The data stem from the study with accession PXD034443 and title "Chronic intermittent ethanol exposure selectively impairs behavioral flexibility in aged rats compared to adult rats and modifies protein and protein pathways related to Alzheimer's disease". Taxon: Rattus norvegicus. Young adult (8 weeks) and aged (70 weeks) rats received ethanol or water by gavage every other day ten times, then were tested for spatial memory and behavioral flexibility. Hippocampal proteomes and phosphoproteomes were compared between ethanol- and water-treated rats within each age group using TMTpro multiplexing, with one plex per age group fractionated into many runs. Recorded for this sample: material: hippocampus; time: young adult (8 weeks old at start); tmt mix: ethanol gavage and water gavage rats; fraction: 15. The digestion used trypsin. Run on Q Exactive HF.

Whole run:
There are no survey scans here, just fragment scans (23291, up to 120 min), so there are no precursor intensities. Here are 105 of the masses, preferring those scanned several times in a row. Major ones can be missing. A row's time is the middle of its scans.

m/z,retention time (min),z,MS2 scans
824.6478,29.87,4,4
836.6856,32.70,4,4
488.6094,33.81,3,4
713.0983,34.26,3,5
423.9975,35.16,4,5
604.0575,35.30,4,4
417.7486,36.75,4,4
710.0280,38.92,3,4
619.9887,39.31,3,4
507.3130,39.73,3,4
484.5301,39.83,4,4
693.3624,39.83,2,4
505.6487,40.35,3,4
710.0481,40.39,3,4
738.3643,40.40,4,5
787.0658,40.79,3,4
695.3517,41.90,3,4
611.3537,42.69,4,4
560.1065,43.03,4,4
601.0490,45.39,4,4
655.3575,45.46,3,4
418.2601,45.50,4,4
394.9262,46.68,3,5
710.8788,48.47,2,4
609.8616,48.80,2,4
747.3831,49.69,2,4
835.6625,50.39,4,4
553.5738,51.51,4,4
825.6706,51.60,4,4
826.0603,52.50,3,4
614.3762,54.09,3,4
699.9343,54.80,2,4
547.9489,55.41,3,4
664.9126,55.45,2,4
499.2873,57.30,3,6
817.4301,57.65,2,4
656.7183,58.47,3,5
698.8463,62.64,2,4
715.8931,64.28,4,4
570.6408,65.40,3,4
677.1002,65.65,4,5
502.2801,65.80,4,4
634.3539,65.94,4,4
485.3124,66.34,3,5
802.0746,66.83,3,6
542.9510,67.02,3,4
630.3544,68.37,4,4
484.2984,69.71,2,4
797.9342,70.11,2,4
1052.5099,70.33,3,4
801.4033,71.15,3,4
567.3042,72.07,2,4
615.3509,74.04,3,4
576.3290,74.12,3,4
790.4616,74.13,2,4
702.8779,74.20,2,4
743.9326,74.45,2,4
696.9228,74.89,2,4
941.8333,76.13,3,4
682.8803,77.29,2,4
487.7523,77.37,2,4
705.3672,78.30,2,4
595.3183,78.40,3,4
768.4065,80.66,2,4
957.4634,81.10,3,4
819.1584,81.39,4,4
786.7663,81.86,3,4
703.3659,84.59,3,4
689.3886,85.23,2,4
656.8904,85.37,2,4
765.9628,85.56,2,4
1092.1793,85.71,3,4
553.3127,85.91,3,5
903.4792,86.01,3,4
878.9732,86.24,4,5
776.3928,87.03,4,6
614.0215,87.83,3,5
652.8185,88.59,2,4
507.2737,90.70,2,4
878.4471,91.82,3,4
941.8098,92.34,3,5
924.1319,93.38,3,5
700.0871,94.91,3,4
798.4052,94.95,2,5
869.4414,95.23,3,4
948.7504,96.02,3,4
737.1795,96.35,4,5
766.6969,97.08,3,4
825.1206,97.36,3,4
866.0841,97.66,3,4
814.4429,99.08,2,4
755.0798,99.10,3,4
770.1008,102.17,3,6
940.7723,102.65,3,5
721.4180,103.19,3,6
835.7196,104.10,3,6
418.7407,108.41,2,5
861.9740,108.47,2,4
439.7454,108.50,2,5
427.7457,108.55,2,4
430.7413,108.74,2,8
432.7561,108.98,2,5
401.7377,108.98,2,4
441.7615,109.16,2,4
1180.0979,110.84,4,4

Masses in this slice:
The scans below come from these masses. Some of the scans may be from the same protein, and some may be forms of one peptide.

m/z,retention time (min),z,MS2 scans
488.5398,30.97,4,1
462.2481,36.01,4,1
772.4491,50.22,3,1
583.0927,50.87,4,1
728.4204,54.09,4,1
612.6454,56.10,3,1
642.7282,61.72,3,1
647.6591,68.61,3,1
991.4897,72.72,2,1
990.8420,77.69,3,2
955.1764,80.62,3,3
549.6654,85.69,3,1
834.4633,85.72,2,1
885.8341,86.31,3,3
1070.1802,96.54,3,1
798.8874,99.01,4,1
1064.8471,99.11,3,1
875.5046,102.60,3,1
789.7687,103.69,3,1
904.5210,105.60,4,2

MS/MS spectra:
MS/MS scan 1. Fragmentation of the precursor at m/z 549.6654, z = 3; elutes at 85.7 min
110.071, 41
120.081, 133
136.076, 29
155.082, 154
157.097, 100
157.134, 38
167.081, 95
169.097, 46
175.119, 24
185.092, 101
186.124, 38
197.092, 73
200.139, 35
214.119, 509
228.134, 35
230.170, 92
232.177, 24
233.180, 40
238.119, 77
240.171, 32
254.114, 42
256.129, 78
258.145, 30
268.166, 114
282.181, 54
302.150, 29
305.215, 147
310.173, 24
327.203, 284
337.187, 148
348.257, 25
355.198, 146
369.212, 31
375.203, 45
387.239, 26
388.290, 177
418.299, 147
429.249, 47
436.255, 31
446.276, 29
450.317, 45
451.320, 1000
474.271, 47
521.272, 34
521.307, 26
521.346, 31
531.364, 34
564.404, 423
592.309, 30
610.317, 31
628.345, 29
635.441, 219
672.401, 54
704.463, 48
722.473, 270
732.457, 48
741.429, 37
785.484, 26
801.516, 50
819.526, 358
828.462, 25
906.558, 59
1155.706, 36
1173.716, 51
Annotation: {"y1 +K[TMTpro]": 451.32, "y2 +L": 564.40, "y3 +A": 635.44, "y4 +S": 722.47, "y5 +P": 819.53, "y6 +S": 906.56, "y9 +PGL": 1173.72, "b2 +VN": 214.12, "b3 +L": 327.20, "b4 +F": 474.27, "b6 +PG": 628.35, "b7 +L": 741.43, "b8 +S": 828.46, "y4-H2O": 704.46, "y5-H2O": 801.52, "y9-H2O": 1155.71, "b2-NH3": 197.09, "b3-NH3": 310.17, "a2": 186.12, "a4": 446.28, "int PG": 155.08, "int SP-CO": 157.10, "int SP-H2O": 167.08, "int SP": 185.09, "int NL-CO": 200.14, "int NL": 228.13, "int PSA-H2O": 238.12, "int PSA": 256.13, "int GLS": 258.15, "int PGL": 268.17, "int FPG": 302.15, "int PGLS": 355.20, "int PSAL": 369.21, "int NLF": 375.20, "imm. F": 120.08, "tag ion": 305.22}
Matches:
- VNLFPGLSPSALK[TMTpro] [confident]

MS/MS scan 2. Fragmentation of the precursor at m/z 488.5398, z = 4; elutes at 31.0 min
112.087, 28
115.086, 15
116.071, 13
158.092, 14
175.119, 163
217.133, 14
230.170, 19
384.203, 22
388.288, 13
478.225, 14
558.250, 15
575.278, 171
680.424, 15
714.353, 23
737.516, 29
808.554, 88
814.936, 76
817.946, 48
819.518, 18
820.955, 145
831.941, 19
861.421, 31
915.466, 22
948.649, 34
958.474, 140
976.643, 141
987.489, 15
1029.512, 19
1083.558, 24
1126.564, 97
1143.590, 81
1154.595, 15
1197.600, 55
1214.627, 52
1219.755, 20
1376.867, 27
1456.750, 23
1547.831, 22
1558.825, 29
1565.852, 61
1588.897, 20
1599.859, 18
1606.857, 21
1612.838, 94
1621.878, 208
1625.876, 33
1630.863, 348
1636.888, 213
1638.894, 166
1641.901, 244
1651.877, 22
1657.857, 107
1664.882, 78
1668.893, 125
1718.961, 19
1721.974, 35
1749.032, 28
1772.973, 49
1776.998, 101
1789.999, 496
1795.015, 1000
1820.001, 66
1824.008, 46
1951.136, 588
Annotation: {"y1 +R": 175.12, "y4 +SSE": 478.23, "y5 +P": 575.28, "y10": 1143.59, "y11 +A": 1214.63, "b1 +[TMTpro]-K[TMTpro]": 737.52, "b2 +A": 808.55, "b4 +PA": 976.64, "b7 +PFR": 1376.87, "y1-NH3": 158.09, "y5-NH3": 558.25, "y6-NH3": 714.35, "y7-NH3": 861.42, "y8-NH3": 958.47, "y9-NH3": 1029.51, "y10-NH3": 1126.56, "y11-NH3": 1197.60, "b7-NH3²⁺": 680.42, "a4": 948.65, "precursor": 1951.14, "imm. R-NH3": 112.09}
Matches:
- [TMTpro]-K[TMTpro]APAPFRPSSER [confident]

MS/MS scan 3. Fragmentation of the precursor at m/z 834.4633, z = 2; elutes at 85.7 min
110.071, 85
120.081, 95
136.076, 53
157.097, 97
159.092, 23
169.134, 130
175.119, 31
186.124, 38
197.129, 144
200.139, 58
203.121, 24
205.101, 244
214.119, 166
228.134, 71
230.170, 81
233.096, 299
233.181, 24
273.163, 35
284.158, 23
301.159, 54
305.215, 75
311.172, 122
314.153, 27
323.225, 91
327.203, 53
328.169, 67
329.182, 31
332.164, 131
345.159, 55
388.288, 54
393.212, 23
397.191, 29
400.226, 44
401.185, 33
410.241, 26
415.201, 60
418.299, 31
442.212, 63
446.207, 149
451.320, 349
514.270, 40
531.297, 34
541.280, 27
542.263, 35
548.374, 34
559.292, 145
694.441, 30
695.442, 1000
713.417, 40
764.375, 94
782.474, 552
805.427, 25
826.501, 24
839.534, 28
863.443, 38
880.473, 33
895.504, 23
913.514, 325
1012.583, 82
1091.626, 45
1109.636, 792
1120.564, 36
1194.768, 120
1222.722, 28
Annotation: {"y1 +K[TMTpro]": 451.32, "y3 +PF": 695.44, "y4 +S": 782.47, "y5 +M": 913.51, "y6 +V": 1012.58, "y7 +P": 1109.64, "y8 +L": 1222.72, "b2 +TM": 233.10, "b3 +V": 332.16, "b4 +N": 446.21, "b5 +L": 559.29, "y5-H2O": 895.50, "y7-H2O": 1091.63, "b3-H2O": 314.15, "b5-H2O": 541.28, "b5-NH3": 542.26, "a2": 205.10, "a5": 531.30, "int PV-CO": 169.13, "int VN-CO": 186.12, "int PV": 197.13, "int NL-CO": 200.14, "int VN": 214.12, "int NL": 228.13, "int VNL": 327.20, "int PVM": 328.17, "int MVN": 345.16, "int PVMS": 415.20, "imm. F": 120.08, "tag ion": 305.22}
Matches:
- TMVNLPVMSPFK[TMTpro] [confident]

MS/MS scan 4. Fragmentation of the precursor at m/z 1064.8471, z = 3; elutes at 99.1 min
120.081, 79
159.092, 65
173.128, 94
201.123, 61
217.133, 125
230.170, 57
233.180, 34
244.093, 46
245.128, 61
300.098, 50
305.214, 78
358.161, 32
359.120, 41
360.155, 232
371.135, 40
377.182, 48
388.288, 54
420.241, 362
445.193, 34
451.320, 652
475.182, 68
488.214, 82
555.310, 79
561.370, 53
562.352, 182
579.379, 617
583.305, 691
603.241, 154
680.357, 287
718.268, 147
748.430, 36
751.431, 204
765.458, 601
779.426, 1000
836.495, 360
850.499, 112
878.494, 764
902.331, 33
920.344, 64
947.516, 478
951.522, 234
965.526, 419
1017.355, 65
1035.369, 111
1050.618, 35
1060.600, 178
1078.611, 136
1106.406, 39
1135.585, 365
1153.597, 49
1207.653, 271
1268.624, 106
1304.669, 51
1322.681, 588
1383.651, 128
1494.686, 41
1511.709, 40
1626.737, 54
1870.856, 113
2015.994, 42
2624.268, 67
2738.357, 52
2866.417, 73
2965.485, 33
Annotation: {"y1 +K[TMTpro]": 451.32, "y2 +Q": 579.38, "y3 +W": 765.46, "y4 +A": 836.50, "y5 +D": 951.52, "y6 +W[Oxidation]": 1153.60, "y7 +D": 1268.62, "y8 +D": 1383.65, "y9 +Q": 1511.71, "y10 +D": 1626.74, "y12 +PF": 1870.86, "b1 +[TMTpro]-D": 420.24, "b2 +Y": 583.31, "b3 +P": 680.36, "b4 +V": 779.43, "b5 +V": 878.49, "b6 +S": 965.53, "b7 +I": 1078.61, "b8 +E": 1207.65, "b9 +D": 1322.68, "y2-H2O": 561.37, "y2-NH3": 562.35, "y3-NH3": 748.43, "y6-H2O": 1135.59, "y9-NH3": 1494.69, "b6-H2O": 947.52, "b7-H2O": 1060.60, "b9-H2O": 1304.67, "a2": 555.31, "a4": 751.43, "a5": 850.50, "a7": 1050.62, "int SI-CO": 173.13, "int SI": 201.12, "int PF-CO": 217.13, "int DQ": 244.09, "int PF": 245.13, "int IED": 358.16, "int DQD": 359.12, "int DPF": 360.16, "int SIED": 445.19, "int DPFD": 475.18, "int PFDQ": 488.21, "int PFDQD": 603.24, "int PFDQDD": 718.27, "imm. F": 120.08, "imm. W": 159.09, "tag ion": 305.21}
Matches:
- [TMTpro]-DYPVVSIEDPFDQDDW[Oxidation]DAWQK[TMTpro] [probable]

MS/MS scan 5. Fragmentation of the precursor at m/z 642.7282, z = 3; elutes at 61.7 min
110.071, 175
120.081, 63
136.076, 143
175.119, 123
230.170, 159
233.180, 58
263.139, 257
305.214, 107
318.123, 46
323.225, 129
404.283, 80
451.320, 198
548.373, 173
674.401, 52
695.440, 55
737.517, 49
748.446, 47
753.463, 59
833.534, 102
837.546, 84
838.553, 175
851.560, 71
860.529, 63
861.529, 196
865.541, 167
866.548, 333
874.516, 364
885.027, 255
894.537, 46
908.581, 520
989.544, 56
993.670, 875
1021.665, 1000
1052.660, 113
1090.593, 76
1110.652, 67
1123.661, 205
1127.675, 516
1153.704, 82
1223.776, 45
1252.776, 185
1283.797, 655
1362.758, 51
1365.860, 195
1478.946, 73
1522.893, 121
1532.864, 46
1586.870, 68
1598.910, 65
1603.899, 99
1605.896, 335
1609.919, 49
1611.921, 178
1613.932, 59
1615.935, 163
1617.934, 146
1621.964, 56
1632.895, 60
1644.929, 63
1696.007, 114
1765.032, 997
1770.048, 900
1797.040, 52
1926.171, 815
Annotation: {"y1 +R": 175.12, "y5": 674.40, "y7 +TV": 874.52, "y8 +D": 989.54, "y9 +T": 1090.59, "y10 +K[TMTpro]": 1522.89, "b1 +[TMTpro]-V": 404.28, "b4 +K[TMTpro]TD": 1052.66, "b5 +T": 1153.70, "b6 +V": 1252.78, "b7 +I": 1365.86, "b8 +I": 1478.95, "y2-NH3": 318.12, "precursor": 1926.17, "tag ion": 305.21}
Matches:
- [TMTpro]-VK[TMTpro]TDTVIILC[Carbamidomethyl]R [probable]

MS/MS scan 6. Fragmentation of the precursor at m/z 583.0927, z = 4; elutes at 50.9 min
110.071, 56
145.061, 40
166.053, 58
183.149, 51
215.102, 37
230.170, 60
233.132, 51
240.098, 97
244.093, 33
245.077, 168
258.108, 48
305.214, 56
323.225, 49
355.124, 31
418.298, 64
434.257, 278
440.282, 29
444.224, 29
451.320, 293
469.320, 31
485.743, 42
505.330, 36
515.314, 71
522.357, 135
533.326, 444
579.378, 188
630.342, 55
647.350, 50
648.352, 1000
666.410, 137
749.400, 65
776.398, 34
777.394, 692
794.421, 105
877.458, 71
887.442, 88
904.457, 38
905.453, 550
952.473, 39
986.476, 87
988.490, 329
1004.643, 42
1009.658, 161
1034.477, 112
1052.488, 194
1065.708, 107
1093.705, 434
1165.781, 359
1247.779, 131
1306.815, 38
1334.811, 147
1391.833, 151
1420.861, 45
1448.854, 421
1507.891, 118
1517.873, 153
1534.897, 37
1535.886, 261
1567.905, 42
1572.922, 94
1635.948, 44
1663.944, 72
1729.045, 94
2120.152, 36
Annotation: {"y1 +K[TMTpro]": 451.32, "y2 +A": 522.36, "y3 +G": 579.38, "y4 +S": 666.41, "b1 +[TMTpro]-L": 418.30, "b7": 1093.71, "b9 +PG": 1247.78, "b10 +S": 1334.81, "b11 +G": 1391.83, "b12 +G": 1448.85, "b13 +S": 1535.89, "b14 +Q": 1663.94, "y2-NH3": 505.33, "b13-H2O": 1517.87, "a7": 1065.71, "a10": 1306.82, "a12": 1420.86, "a13": 1507.89, "a14": 1635.95, "tag ion": 305.21}
Matches:
- [TMTpro]-LPSR[Dimethyl]PPLPGSGGSQSGAK[TMTpro] [likely]

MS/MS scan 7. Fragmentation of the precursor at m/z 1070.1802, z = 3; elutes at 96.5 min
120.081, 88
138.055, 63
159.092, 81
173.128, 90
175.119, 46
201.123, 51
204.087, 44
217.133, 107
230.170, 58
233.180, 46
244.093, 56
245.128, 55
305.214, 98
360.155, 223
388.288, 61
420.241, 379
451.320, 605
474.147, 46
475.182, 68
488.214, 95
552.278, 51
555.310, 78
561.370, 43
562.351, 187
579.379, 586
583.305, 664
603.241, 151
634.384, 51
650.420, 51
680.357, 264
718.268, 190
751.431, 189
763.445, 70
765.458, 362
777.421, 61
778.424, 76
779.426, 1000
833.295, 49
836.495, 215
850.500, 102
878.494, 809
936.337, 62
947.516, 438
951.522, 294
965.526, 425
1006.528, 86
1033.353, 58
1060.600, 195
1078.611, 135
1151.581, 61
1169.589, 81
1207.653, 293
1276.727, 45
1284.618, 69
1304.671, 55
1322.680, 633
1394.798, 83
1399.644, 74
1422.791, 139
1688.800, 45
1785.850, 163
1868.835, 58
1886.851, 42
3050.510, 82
Against scan 4, this peptide measures about 16.00 Da heavier. Recurring here: scan 4's b7, b8, b9, y1, y2, y3, y4 and y5. Moved by the same mass: that scan's y6 to 1169.59, y7 to 1284.62, y8 to 1399.64, y12 to 1886.85.
Annotation: {"y1 +K[TMTpro]": 451.32, "y2 +Q": 579.38, "y3 +W": 765.46, "y4 +A": 836.50, "y5 +D": 951.52, "y6 +W[Dioxidation]": 1169.59, "y7 +D": 1284.62, "y8 +D": 1399.64, "y12": 1886.85, "b1 +[TMTpro]-D": 420.24, "b2 +Y": 583.31, "b3 +P": 680.36, "b4 +V": 779.43, "b5 +V": 878.49, "b6 +S": 965.53, "b7 +I": 1078.61, "b8 +E": 1207.65, "b9 +D": 1322.68, "y2-H2O": 561.37, "y2-NH3": 562.35, "y6-H2O": 1151.58, "y12-H2O": 1868.84, "b6-H2O": 947.52, "b7-H2O": 1060.60, "b9-H2O": 1304.67, "a2": 555.31, "a4": 751.43, "a5": 850.50, "int SI-CO": 173.13, "int SI": 201.12, "int PF-CO": 217.13, "int DQ": 244.09, "int PF": 245.13, "int DPF": 360.16, "int DQDD": 474.15, "int DPFD": 475.18, "int PFDQ": 488.21, "int PFDQD": 603.24, "int PFDQDD": 718.27, "imm. F": 120.08, "imm. W": 159.09, "tag ion": 305.21}
Matches:
- [TMTpro]-DYPVVSIEDPFDQDDW[Dioxidation]DAWQK[TMTpro] [probable]

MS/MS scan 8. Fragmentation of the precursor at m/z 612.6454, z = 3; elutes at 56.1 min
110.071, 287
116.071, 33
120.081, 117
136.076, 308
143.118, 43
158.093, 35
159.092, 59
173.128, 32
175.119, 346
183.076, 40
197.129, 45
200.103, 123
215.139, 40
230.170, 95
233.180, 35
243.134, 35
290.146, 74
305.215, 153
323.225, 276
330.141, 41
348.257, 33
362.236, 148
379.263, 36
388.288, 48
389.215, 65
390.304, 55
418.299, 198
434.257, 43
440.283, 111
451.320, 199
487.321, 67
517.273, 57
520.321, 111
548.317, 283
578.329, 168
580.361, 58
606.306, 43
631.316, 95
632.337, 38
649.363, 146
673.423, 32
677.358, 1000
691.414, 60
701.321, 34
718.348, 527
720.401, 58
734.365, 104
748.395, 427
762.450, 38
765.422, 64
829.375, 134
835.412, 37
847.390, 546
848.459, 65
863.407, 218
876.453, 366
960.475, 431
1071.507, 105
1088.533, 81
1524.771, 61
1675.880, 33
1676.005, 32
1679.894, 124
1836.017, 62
Annotation: {"y1 +R": 175.12, "y2 +D": 290.15, "y3 +V": 389.22, "y4 +Q": 517.27, "y5 +N": 631.32, "y6 +S": 718.35, "y7 +E": 847.39, "y8 +L": 960.48, "y9 +Q": 1088.53, "b1 +[TMTpro]-G": 362.24, "b2 +W": 548.32, "b3 +E": 677.36, "b4 +A": 748.40, "b5 +Q": 876.45, "y1-NH3": 158.09, "y6-NH3": 701.32, "y7-H2O": 829.38, "y9-NH3": 1071.51, "a2": 520.32, "a3": 649.36, "a4": 720.40, "a5": 848.46, "int AQ": 200.10, "int LE-CO": 215.14, "int LE": 243.13, "int SNQ": 330.14, "imm. W": 159.09, "tag ion": 305.22}
Matches:
- [TMTpro]-GWEAQLESNQVDR [confident]

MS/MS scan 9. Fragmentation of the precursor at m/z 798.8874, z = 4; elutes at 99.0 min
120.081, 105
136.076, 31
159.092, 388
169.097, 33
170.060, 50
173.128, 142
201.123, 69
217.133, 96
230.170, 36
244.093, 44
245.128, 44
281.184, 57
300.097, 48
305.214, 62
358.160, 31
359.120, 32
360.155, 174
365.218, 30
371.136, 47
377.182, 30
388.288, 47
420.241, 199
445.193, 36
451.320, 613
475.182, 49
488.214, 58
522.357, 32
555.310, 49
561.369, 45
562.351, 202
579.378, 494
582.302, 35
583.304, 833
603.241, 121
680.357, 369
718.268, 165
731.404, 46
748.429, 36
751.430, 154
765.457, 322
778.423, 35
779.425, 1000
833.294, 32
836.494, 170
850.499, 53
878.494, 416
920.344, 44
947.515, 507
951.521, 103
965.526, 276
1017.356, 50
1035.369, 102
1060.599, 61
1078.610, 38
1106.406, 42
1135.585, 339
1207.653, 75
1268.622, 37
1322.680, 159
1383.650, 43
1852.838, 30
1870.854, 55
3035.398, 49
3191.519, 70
Same neutral mass as scan 4, in a different charge state and at about the same time. Recurring here: that scan's y1, y2, y3, y4, y5, y7, y8 and y12.
Annotation: {"y1 +K[TMTpro]": 451.32, "y2 +Q": 579.38, "y3 +W": 765.46, "y4 +A": 836.49, "y5 +D": 951.52, "y7 +DW[Oxidation]": 1268.62, "y8 +D": 1383.65, "y12": 1870.85, "b1 +[TMTpro]-D": 420.24, "b2 +Y": 583.30, "b3 +P": 680.36, "b4 +V": 779.43, "b5 +V": 878.49, "b6 +S": 965.53, "b7 +I": 1078.61, "b8 +E": 1207.65, "b9 +D": 1322.68, "y2-H2O": 561.37, "y2-NH3": 562.35, "y3-NH3": 748.43, "y6-H2O": 1135.59, "y12-H2O": 1852.84, "b6-H2O": 947.52, "b7-H2O": 1060.60, "a2": 555.31, "a4": 751.43, "a5": 850.50, "int SI-CO": 173.13, "int SI": 201.12, "int PF-CO": 217.13, "int DQ": 244.09, "int PF": 245.13, "int IED": 358.16, "int DQD": 359.12, "int DPF": 360.16, "int SIED": 445.19, "int DPFD": 475.18, "int PFDQ": 488.21, "int PFDQD": 603.24, "int PFDQDD": 718.27, "imm. F": 120.08, "imm. Y": 136.08, "imm. W": 159.09, "tag ion": 305.21}
Matches:
- [TMTpro]-DYPVVSIEDPFDQDDW[Oxidation]DAWQK[TMTpro] [likely]

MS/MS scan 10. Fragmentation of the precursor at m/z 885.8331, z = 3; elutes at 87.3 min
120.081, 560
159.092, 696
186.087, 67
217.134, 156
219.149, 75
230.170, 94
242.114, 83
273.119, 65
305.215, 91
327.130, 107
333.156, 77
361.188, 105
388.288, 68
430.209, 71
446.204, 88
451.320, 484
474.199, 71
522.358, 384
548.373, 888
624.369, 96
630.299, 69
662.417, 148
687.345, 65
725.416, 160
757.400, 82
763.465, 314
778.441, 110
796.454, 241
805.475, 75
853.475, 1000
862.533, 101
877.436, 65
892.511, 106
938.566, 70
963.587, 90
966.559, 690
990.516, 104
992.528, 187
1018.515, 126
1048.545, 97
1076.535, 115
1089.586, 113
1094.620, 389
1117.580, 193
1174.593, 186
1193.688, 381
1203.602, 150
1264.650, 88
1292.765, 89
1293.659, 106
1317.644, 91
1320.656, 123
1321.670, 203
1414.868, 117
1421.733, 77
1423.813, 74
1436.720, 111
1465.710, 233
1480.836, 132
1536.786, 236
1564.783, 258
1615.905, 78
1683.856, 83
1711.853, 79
Annotation: {"y1 +K[TMTpro]": 451.32, "y2 +P": 548.37, "y3 +N": 662.42, "y4 +T": 763.47, "y5 +V": 862.53, "y6 +T": 963.59, "b3 +[TMTpro]-FTA": 624.37, "b4 +T": 725.42, "b5 +A": 796.45, "b6 +G": 853.48, "b7 +I": 966.56, "b8 +Q": 1094.62, "b9 +V": 1193.69, "b10 +V": 1292.77, "b5-H2O": 778.44, "a7": 938.57, "imm. F": 120.08, "tag ion": 305.22}
Matches:
- [TMTpro]-FTATAGIQVVGDDLTVTNPK[TMTpro] [confident]

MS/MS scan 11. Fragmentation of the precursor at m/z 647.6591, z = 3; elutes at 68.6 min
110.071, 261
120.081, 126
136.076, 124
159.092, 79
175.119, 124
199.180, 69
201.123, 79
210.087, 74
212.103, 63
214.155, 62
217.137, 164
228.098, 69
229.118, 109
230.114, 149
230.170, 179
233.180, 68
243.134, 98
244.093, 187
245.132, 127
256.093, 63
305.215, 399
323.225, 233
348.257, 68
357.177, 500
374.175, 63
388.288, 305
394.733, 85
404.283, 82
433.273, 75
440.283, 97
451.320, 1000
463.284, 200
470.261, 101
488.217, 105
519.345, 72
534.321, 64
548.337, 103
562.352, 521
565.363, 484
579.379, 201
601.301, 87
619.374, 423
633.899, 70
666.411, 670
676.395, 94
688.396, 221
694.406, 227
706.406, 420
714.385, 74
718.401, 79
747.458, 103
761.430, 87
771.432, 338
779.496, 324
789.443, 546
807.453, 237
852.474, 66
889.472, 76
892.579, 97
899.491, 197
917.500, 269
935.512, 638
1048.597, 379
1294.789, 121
Annotation: {"y1 +K[TMTpro]": 451.32, "y2 +N": 565.36, "y3 +E": 694.41, "y5 +GT": 852.47, "b2 +ID": 229.12, "b3 +Q": 357.18, "b4 +L": 470.26, "b5 +M": 601.30, "b6 +I": 714.39, "y2-NH3": 548.34, "y3-H2O": 676.40, "a2": 201.12, "int MIE": 374.18, "int DQLM": 488.22, "tag ion": 305.22}
Matches:
- IDQLMIEMDGTENK[TMTpro] [confident]

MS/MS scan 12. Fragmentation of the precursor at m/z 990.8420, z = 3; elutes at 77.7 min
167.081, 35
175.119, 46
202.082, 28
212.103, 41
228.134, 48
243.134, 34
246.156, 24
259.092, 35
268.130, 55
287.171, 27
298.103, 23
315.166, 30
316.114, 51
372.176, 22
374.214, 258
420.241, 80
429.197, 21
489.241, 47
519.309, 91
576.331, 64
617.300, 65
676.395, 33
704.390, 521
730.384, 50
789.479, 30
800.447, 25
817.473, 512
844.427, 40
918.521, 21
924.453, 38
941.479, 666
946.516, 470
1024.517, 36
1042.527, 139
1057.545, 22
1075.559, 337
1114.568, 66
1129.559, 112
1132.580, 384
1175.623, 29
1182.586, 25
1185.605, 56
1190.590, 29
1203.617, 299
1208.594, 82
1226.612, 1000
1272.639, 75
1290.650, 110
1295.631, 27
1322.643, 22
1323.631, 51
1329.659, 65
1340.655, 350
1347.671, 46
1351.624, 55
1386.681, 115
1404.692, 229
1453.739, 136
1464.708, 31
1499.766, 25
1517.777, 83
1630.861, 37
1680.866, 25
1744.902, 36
Annotation: {"y1 +R": 175.12, "y2 +A": 246.16, "y4 +GA": 374.21, "y5 +D": 489.24, "y6 +Q": 617.30, "y7 +L": 730.38, "y8 +N": 844.43, "y9 +P": 941.48, "y10 +T": 1042.53, "y11 +S": 1129.56, "y12 +P": 1226.61, "y13 +N": 1340.66, "y14 +L": 1453.74, "y17 +GGL": 1680.87, "b1 +[TMTpro]-D": 420.24, "b2 +V": 519.31, "b3 +G": 576.33, "b4 +Q": 704.39, "b5 +L": 817.47, "b6 +E": 946.52, "b7 +E": 1075.56, "b8 +G": 1132.58, "b9 +A": 1203.62, "b10 +S": 1290.65, "b11 +G": 1347.67, "b12 +G": 1404.69, "b13 +L": 1517.78, "b14 +L": 1630.86, "b15 +N": 1744.90, "y9-NH3": 924.45, "y10-H2O": 1024.52, "y12-H2O": 1208.59, "y13-H2O": 1322.64, "y13-NH3": 1323.63, "b5-NH3": 800.45, "b7-H2O": 1057.55, "b8-H2O": 1114.57, "b9-H2O": 1185.61, "b10-H2O": 1272.64, "b11-H2O": 1329.66, "b12-H2O": 1386.68, "b13-H2O": 1499.77, "a4": 676.40, "a5": 789.48, "a6": 918.52, "a9": 1175.62, "int SGG": 202.08, "int NP": 212.10, "int LN": 228.13, "int LE": 243.13, "int EE": 259.09, "int EEG-H2O": 298.10, "int SGGL": 315.17, "int EEG": 316.11, "int LEE": 372.18, "int LEEG": 429.20}
Matches:
- [TMTpro]-DVGQLEEGASGGLLNPSTPNLQDGAAR [confident]

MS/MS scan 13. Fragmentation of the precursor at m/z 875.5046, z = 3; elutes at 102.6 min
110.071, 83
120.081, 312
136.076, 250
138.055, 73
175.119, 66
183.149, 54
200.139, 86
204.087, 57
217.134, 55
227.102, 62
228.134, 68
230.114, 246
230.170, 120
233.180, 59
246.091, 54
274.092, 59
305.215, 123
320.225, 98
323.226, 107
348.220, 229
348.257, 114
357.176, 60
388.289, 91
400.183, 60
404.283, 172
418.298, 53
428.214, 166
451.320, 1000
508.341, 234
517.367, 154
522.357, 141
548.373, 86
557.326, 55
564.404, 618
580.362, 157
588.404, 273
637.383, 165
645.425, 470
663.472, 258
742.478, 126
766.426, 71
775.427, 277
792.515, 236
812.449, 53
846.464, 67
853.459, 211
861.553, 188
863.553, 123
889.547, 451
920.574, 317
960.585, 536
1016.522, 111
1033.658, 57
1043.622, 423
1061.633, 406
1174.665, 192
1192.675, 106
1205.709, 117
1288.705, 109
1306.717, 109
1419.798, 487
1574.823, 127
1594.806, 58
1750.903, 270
Annotation: {"y1 +K[TMTpro]": 451.32, "y2 +I": 564.40, "y3 +V": 663.47, "y4 +E": 792.52, "y5 +A": 863.55, "y6 +G": 920.57, "y7 +L": 1033.66, "y9 +GD": 1205.71, "b1 +[TMTpro]-V": 404.28, "b2 +L": 517.37, "b3 +A": 588.40, "b4 +G": 645.43, "b5 +P": 742.48, "b6 +F": 889.55, "b7 +A": 960.59, "b8 +T": 1061.63, "b9 +M": 1192.68, "b10 +N": 1306.72, "b11 +L": 1419.80, "b8-H2O": 1043.62, "b9-H2O": 1174.67, "b10-H2O": 1288.71, "b13-NH3": 1574.82, "a6": 861.55, "int NL-CO": 200.14, "int NL": 228.13, "int MN": 246.09, "int DLGA": 357.18, "int NLGD": 400.18, "imm. F": 120.08, "tag ion": 305.22}
Matches:
- [TMTpro]-VLAGPFATMNLGDLGAEVIK[TMTpro] [confident]

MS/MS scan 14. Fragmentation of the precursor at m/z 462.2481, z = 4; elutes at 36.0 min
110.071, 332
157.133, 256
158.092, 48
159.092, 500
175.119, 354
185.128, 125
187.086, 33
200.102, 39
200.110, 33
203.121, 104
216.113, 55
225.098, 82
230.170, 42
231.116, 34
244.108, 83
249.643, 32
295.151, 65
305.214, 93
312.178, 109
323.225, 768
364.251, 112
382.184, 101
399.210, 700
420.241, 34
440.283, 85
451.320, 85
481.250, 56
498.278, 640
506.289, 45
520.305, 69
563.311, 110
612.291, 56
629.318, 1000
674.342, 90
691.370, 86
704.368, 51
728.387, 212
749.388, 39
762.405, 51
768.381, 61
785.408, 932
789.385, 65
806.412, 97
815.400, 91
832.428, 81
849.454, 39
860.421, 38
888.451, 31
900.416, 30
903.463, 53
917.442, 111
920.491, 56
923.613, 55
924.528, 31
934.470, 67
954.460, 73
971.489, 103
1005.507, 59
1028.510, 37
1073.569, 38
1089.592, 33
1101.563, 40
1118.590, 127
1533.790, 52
Annotation: {"y1 +R": 175.12, "y2 +H": 312.18, "y3 +S": 399.21, "y3²⁺": 200.11, "y4 +V": 498.28, "y4²⁺": 249.64, "y5 +M": 629.32, "y6 +V": 728.39, "y7 +G": 785.41, "y8 +W": 971.49, "y9 +G": 1028.51, "b8": 1118.59, "y1-NH3": 158.09, "y2-NH3": 295.15, "y3-NH3": 382.18, "y4-NH3": 481.25, "y5-NH3": 612.29, "y7-NH3": 768.38, "y8-NH3": 954.46, "b8-NH3": 1101.56, "int AQ": 200.10, "int VM-CO": 203.12, "int GW-CO": 216.11, "int SH": 225.10, "int VM": 231.12, "int GW": 244.11, "imm. H": 110.07, "imm. W": 159.09, "tag ion": 305.21}
Matches:
- [TMTpro]-LAQSNGWGVMVSHR [confident]

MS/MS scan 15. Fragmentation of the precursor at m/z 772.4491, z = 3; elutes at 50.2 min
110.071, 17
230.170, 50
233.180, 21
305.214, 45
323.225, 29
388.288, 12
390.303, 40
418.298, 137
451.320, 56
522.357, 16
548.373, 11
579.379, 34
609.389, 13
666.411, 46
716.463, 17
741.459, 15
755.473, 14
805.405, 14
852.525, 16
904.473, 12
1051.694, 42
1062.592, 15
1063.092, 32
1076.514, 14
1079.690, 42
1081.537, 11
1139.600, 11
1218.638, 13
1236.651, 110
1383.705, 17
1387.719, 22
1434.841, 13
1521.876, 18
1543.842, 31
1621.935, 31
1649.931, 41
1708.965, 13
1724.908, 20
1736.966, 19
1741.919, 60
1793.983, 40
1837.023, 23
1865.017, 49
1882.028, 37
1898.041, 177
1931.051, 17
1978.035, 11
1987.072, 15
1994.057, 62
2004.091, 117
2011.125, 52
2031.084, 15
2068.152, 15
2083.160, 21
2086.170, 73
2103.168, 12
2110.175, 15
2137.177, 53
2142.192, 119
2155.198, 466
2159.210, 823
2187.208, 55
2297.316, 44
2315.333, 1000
Annotation: {"y1 +K[TMTpro]": 451.32, "y2 +A": 522.36, "y3 +G": 579.38, "y4 +S": 666.41, "y10": 1139.60, "y11 +P": 1236.65, "y14 +PPL": 1543.84, "y17 +PSR[Methyl]": 1898.04, "b1 +[TMTpro]-L": 418.30, "b7": 1079.69, "b12": 1434.84, "b13 +S": 1521.88, "b14 +Q": 1649.93, "b15 +S": 1736.97, "b16 +G": 1793.98, "b17 +A": 1865.02, "y11-H2O": 1218.64, "b4-NH3": 755.47, "b5-NH3": 852.53, "a1": 390.30, "a7": 1051.69, "a14": 1621.94, "a15": 1708.97, "a17": 1837.02, "precursor": 2315.33, "tag ion": 305.21}
Matches:
- [TMTpro]-LPSR[Methyl]PPLPGSGGSQSGAK[TMTpro] [probable]

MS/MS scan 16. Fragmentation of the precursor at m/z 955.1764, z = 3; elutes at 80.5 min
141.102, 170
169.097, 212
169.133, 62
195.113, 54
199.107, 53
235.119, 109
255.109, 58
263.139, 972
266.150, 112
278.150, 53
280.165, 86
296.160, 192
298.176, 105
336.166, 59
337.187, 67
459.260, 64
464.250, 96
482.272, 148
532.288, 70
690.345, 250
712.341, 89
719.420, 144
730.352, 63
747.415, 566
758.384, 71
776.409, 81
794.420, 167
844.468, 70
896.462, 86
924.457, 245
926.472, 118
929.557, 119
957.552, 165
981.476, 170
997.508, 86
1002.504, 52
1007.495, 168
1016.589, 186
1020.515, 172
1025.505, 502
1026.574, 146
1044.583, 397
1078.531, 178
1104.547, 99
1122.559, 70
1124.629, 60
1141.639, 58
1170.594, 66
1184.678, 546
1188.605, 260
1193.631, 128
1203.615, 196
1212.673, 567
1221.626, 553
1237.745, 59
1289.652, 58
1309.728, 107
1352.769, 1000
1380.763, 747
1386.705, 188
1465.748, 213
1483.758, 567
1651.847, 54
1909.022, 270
Annotation: no ion series assigned
Matches: unassigned

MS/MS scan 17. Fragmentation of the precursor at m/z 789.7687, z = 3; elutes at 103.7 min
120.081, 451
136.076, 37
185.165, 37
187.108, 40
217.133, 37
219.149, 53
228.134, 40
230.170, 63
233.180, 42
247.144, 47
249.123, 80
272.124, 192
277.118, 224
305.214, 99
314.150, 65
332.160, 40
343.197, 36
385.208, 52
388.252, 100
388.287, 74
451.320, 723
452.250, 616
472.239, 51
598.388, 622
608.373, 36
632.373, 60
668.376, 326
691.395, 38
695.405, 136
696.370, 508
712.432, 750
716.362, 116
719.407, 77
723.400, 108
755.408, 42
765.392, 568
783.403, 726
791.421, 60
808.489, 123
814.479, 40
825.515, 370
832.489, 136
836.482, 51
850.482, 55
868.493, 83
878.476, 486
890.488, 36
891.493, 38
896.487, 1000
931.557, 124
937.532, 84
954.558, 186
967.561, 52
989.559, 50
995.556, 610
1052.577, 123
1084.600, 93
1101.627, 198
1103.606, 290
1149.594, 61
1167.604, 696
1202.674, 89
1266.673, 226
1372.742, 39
Annotation: {"y1 +K[TMTpro]": 451.32, "y2 +F": 598.39, "y3 +N": 712.43, "y4 +L": 825.52, "y5 +E": 954.56, "y6 +F": 1101.63, "y9 +GDV": 1372.74, "b1 +[TMTpro]-M[Oxidation]": 452.25, "b3 +PF": 696.37, "b4 +S": 783.40, "b5 +L": 896.49, "b6 +V": 995.56, "b7 +G": 1052.58, "b8 +D": 1167.60, "b9 +V": 1266.67, "y3-NH3": 695.41, "y4-NH3": 808.49, "y5-NH3": 937.53, "y6-NH3": 1084.60, "b3-CH4SO": 632.37, "b4-CH4SO": 719.41, "b4-H2O": 765.39, "b5-CH4SO": 832.49, "b5-H2O": 878.48, "b6-CH4SO": 931.56, "b8-CH4SO": 1103.61, "b8-H2O": 1149.59, "b9-CH4SO": 1202.67, "a3": 668.38, "a4": 755.41, "a5": 868.49, "a6": 967.56, "int VF-CO": 219.15, "int LN": 228.13, "int VF": 247.14, "int FE-CO": 249.12, "int VGD": 272.12, "int FE": 277.12, "int PFS-H2O": 314.15, "int PFS": 332.16, "int LVGD": 385.21, "imm. F": 120.08, "tag ion": 305.21}
Matches:
- [TMTpro]-M[Oxidation]PFSLVGDVFELNFK[TMTpro] [confident]

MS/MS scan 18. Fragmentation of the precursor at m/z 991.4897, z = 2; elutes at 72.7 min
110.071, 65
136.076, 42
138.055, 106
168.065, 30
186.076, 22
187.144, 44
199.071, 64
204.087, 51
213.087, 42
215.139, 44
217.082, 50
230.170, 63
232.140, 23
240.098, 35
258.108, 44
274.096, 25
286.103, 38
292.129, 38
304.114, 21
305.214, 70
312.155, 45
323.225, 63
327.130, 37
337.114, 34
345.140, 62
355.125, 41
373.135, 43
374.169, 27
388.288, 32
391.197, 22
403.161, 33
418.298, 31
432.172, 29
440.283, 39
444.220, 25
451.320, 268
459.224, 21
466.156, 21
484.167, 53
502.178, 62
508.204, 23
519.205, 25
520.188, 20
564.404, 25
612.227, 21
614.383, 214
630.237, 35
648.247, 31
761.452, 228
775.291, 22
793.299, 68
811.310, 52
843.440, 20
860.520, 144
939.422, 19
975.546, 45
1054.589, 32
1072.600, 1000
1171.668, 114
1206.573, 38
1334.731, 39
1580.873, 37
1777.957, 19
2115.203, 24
Annotation: {"y1 +K[TMTpro]": 451.32, "y2 +Y": 614.38, "y3 +F": 761.45, "y4 +V": 860.52, "y5 +D": 975.55, "y6 +P": 1072.60, "y7 +V": 1171.67, "y8 +Y": 1334.73, "b2 +ES": 217.08, "b3 +S": 304.11, "b5 +SE": 520.19, "b6 +Q": 648.25, "b7 +Y": 811.31, "y6-H2O": 1054.59, "b2-H2O": 199.07, "b3-H2O": 286.10, "b4-H2O": 373.14, "b5-H2O": 502.18, "b6-H2O": 630.24, "b7-H2O": 793.30, "int PD": 213.09, "int EQ-H2O": 240.10, "int EQ": 258.11, "int QY": 292.13, "int VPD": 312.16, "int SEQ-H2O": 327.13, "int SEQ": 345.14, "int QYV": 391.20, "int SSEQ": 432.17, "int PDVF": 459.22, "int SEQY": 508.20, "imm. Y": 136.08, "tag ion": 305.21}
Matches:
- ESSSEQYVPDVFYK[TMTpro] [confident]

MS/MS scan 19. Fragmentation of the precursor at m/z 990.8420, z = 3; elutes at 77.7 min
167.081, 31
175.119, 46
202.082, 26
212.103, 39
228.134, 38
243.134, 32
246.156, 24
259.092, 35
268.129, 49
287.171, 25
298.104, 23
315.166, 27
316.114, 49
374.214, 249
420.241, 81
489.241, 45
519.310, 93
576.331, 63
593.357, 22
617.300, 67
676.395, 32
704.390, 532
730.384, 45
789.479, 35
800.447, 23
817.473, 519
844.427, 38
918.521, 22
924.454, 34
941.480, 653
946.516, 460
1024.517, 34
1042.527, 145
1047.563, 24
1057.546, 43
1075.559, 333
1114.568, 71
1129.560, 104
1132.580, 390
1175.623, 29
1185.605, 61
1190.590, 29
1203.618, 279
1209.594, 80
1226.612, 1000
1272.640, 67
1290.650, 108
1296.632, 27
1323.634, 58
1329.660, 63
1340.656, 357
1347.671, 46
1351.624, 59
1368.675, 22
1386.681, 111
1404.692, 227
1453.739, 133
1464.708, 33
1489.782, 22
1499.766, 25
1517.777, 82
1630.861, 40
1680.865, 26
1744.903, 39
The same precursor as scan 12 and at about the same time. Recurring here: scan 12's y8, y9, y10, y11, y12, y13, y14 and y17.
Annotation: {"y1 +R": 175.12, "y2 +A": 246.16, "y4 +GA": 374.21, "y5 +D": 489.24, "y6 +Q": 617.30, "y7 +L": 730.38, "y8 +N": 844.43, "y9 +P": 941.48, "y10 +T": 1042.53, "y11 +S": 1129.56, "y12 +P": 1226.61, "y13 +N": 1340.66, "y14 +L": 1453.74, "y17 +GGL": 1680.87, "b1 +[TMTpro]-D": 420.24, "b2 +V": 519.31, "b3 +G": 576.33, "b4 +Q": 704.39, "b5 +L": 817.47, "b6 +E": 946.52, "b7 +E": 1075.56, "b8 +G": 1132.58, "b9 +A": 1203.62, "b10 +S": 1290.65, "b11 +G": 1347.67, "b12 +G": 1404.69, "b13 +L": 1517.78, "b14 +L": 1630.86, "b15 +N": 1744.90, "y9-NH3": 924.45, "y10-H2O": 1024.52, "y12-NH3": 1209.59, "y13-NH3": 1323.63, "b5-NH3": 800.45, "b7-H2O": 1057.55, "b8-H2O": 1114.57, "b9-H2O": 1185.61, "b10-H2O": 1272.64, "b11-H2O": 1329.66, "b12-H2O": 1386.68, "b13-H2O": 1499.77, "a4": 676.40, "a5": 789.48, "a6": 918.52, "a7": 1047.56, "a9": 1175.62, "a13": 1489.78, "int SGG": 202.08, "int NP": 212.10, "int LN": 228.13, "int LE": 243.13, "int EE": 259.09, "int EEG-H2O": 298.10, "int SGGL": 315.17, "int EEG": 316.11}
Matches:
- [TMTpro]-DVGQLEEGASGGLLNPSTPNLQDGAAR [confident]

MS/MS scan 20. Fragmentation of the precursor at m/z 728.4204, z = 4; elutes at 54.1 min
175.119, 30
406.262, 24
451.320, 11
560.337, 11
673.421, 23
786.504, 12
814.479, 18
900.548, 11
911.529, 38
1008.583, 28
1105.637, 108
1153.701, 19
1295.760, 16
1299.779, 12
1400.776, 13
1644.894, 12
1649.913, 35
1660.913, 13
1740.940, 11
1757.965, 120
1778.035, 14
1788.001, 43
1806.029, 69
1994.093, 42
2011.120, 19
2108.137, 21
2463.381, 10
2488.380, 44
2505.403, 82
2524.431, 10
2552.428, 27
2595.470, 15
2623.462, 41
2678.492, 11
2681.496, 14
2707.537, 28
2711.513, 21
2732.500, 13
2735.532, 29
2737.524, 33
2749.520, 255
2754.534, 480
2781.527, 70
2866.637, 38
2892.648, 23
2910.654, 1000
Annotation: {"y1 +R": 175.12, "y8": 814.48, "y9 +P": 911.53, "y10 +P": 1008.58, "y11 +P": 1105.64, "y17": 1660.91, "y18 +P": 1757.97, "y20 +PR": 2011.12, "y25": 2505.40, "b1 +[TMTpro]-T": 406.26, "b3 +PG": 560.34, "b4 +L": 673.42, "b5 +L": 786.50, "b6 +N": 900.55, "b8 +PR": 1153.70, "b15": 1806.03, "b23": 2552.43, "b24 +A": 2623.46, "y18-NH3": 1740.94, "y20-NH3": 1994.09, "y21-NH3": 2108.14, "y25-NH3": 2488.38, "b22-H2O": 2463.38, "a15": 1778.04, "a23": 2524.43, "a24": 2595.47, "precursor": 2910.65}
Matches:
- [TMTpro]-TPGLLNPRPPSGSARPPPPVTSAALR [confident]

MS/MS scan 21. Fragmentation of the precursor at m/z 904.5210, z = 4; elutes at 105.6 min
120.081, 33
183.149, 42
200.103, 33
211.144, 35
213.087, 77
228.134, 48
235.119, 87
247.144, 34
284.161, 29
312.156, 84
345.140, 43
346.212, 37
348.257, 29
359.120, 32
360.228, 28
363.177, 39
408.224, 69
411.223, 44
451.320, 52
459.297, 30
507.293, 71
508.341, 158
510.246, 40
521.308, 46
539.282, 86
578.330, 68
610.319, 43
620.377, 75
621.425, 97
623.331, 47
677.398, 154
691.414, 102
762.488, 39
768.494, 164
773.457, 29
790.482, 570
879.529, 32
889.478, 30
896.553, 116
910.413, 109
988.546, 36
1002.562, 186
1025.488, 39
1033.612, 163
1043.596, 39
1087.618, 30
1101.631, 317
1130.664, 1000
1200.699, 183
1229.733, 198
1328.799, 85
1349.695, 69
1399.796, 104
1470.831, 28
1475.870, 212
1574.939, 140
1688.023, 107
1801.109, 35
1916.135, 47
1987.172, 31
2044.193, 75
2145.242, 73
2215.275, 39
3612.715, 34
Annotation: {"y1 +K[TMTpro]": 451.32, "y2 +G": 508.34, "y3 +I": 621.43, "y4 +F": 768.49, "y5 +Q": 896.55, "y6 +H": 1033.61, "y7 +P": 1130.66, "y8 +V": 1229.73, "y9 +V": 1328.80, "y10 +F": 1475.87, "y11 +V": 1574.94, "y12 +L": 1688.02, "y13 +I": 1801.11, "y14 +D": 1916.14, "y15 +A": 1987.17, "y16 +G": 2044.19, "y17 +T": 2145.24, "b2 +LP": 211.14, "b5 +PNV": 521.31, "b6 +V": 620.38, "b7 +A": 691.41, "b8 +V": 790.48, "b10 +PD": 1002.56, "b11 +V": 1101.63, "b12 +V": 1200.70, "b14 +QA": 1399.80, "b15 +A": 1470.83, "y5-NH3": 879.53, "b8-NH3": 773.46, "a2": 183.15, "a8": 762.49, "int QA": 200.10, "int PD": 213.09, "int VQ": 228.13, "int PH": 235.12, "int VF": 247.14, "int VPD": 312.16, "int TGAD": 345.14, "int VFV": 346.21, "int LVF": 360.23, "int PHQ": 363.18, "int PPNV": 408.22, "int VPDV": 411.22, "int LVFV": 459.30, "int PPNVV": 507.29, "int PHQF": 510.25, "int PDVVQ": 539.28, "int PPNVVA": 578.33, "int PDVVQA": 610.32, "int PHQFI": 623.33, "imm. F": 120.08}
Matches:
- LPPNVVAVPDVVQAATGADILVFVVPHQFIGK[TMTpro] [confident]

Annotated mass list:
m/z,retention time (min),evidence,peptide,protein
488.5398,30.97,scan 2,[TMTpro]-K[TMTpro]APAPFRPSSER,Tnks1bp1
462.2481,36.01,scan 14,[TMTpro]-LAQSNGWGVMVSHR,Eno1 (or a close relative)
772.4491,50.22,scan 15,[TMTpro]-LPSR[Methyl]PPLPGSGGSQSGAK[TMTpro],Ppme1
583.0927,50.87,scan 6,[TMTpro]-LPSR[Dimethyl]PPLPGSGGSQSGAK[TMTpro] (uncertain),"Ppme1, if the peptide is right"
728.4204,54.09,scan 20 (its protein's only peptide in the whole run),[TMTpro]-TPGLLNPRPPSGSARPPPPVTSAALR,Prr36 (rests on one peptide)
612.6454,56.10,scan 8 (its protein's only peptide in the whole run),[TMTpro]-GWEAQLESNQVDR,Dpp9 (rests on one peptide)
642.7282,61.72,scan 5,[TMTpro]-VK[TMTpro]TDTVIILC[Carbamidomethyl]R,Cacybp
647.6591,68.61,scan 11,IDQLMIEMDGTENK[TMTpro],Eno1
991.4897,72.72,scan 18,ESSSEQYVPDVFYK[TMTpro],Nploc4
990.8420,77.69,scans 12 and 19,[TMTpro]-DVGQLEEGASGGLLNPSTPNLQDGAAR,Tnks1bp1
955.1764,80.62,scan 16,no label,-
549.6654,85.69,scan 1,VNLFPGLSPSALK[TMTpro],Tnks1bp1
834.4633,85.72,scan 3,TMVNLPVMSPFK[TMTpro],Itpka
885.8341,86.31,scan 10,[TMTpro]-FTATAGIQVVGDDLTVTNPK[TMTpro],Eno1
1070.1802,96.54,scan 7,[TMTpro]-DYPVVSIEDPFDQDDW[Dioxidation]DAWQK[TMTpro],Eno1
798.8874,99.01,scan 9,[TMTpro]-DYPVVSIEDPFDQDDW[Oxidation]DAWQK[TMTpro] (uncertain),"Eno1, if the peptide is right"
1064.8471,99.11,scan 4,[TMTpro]-DYPVVSIEDPFDQDDW[Oxidation]DAWQK[TMTpro],Eno1
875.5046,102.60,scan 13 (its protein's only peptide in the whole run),[TMTpro]-VLAGPFATMNLGDLGAEVIK[TMTpro],Sugct (rests on one peptide)
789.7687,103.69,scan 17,[TMTpro]-M[Oxidation]PFSLVGDVFELNFK[TMTpro],Rpn2
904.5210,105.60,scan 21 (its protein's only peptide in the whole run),LPPNVVAVPDVVQAATGADILVFVVPHQFIGK[TMTpro],Gpd1 (rests on one peptide)

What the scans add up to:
- Scans 1, 2, 12 and 19: 3 peptides of Tankyrase 1 binding protein 1 (Tnks1bp1, D3ZF26). These scans cover residues 139-150, 1002-1028 and 1621-1633 of its 1705 residues.
- Scans 4, 7, 10, 11 and 14: 4 peptides of Alpha-enolase (Eno1, P04764). These scans cover residues 90-103, 286-326 and 359-372 of its 434 residues. 1 of the peptides could also come from a close relative. Scan 9 may belong here too.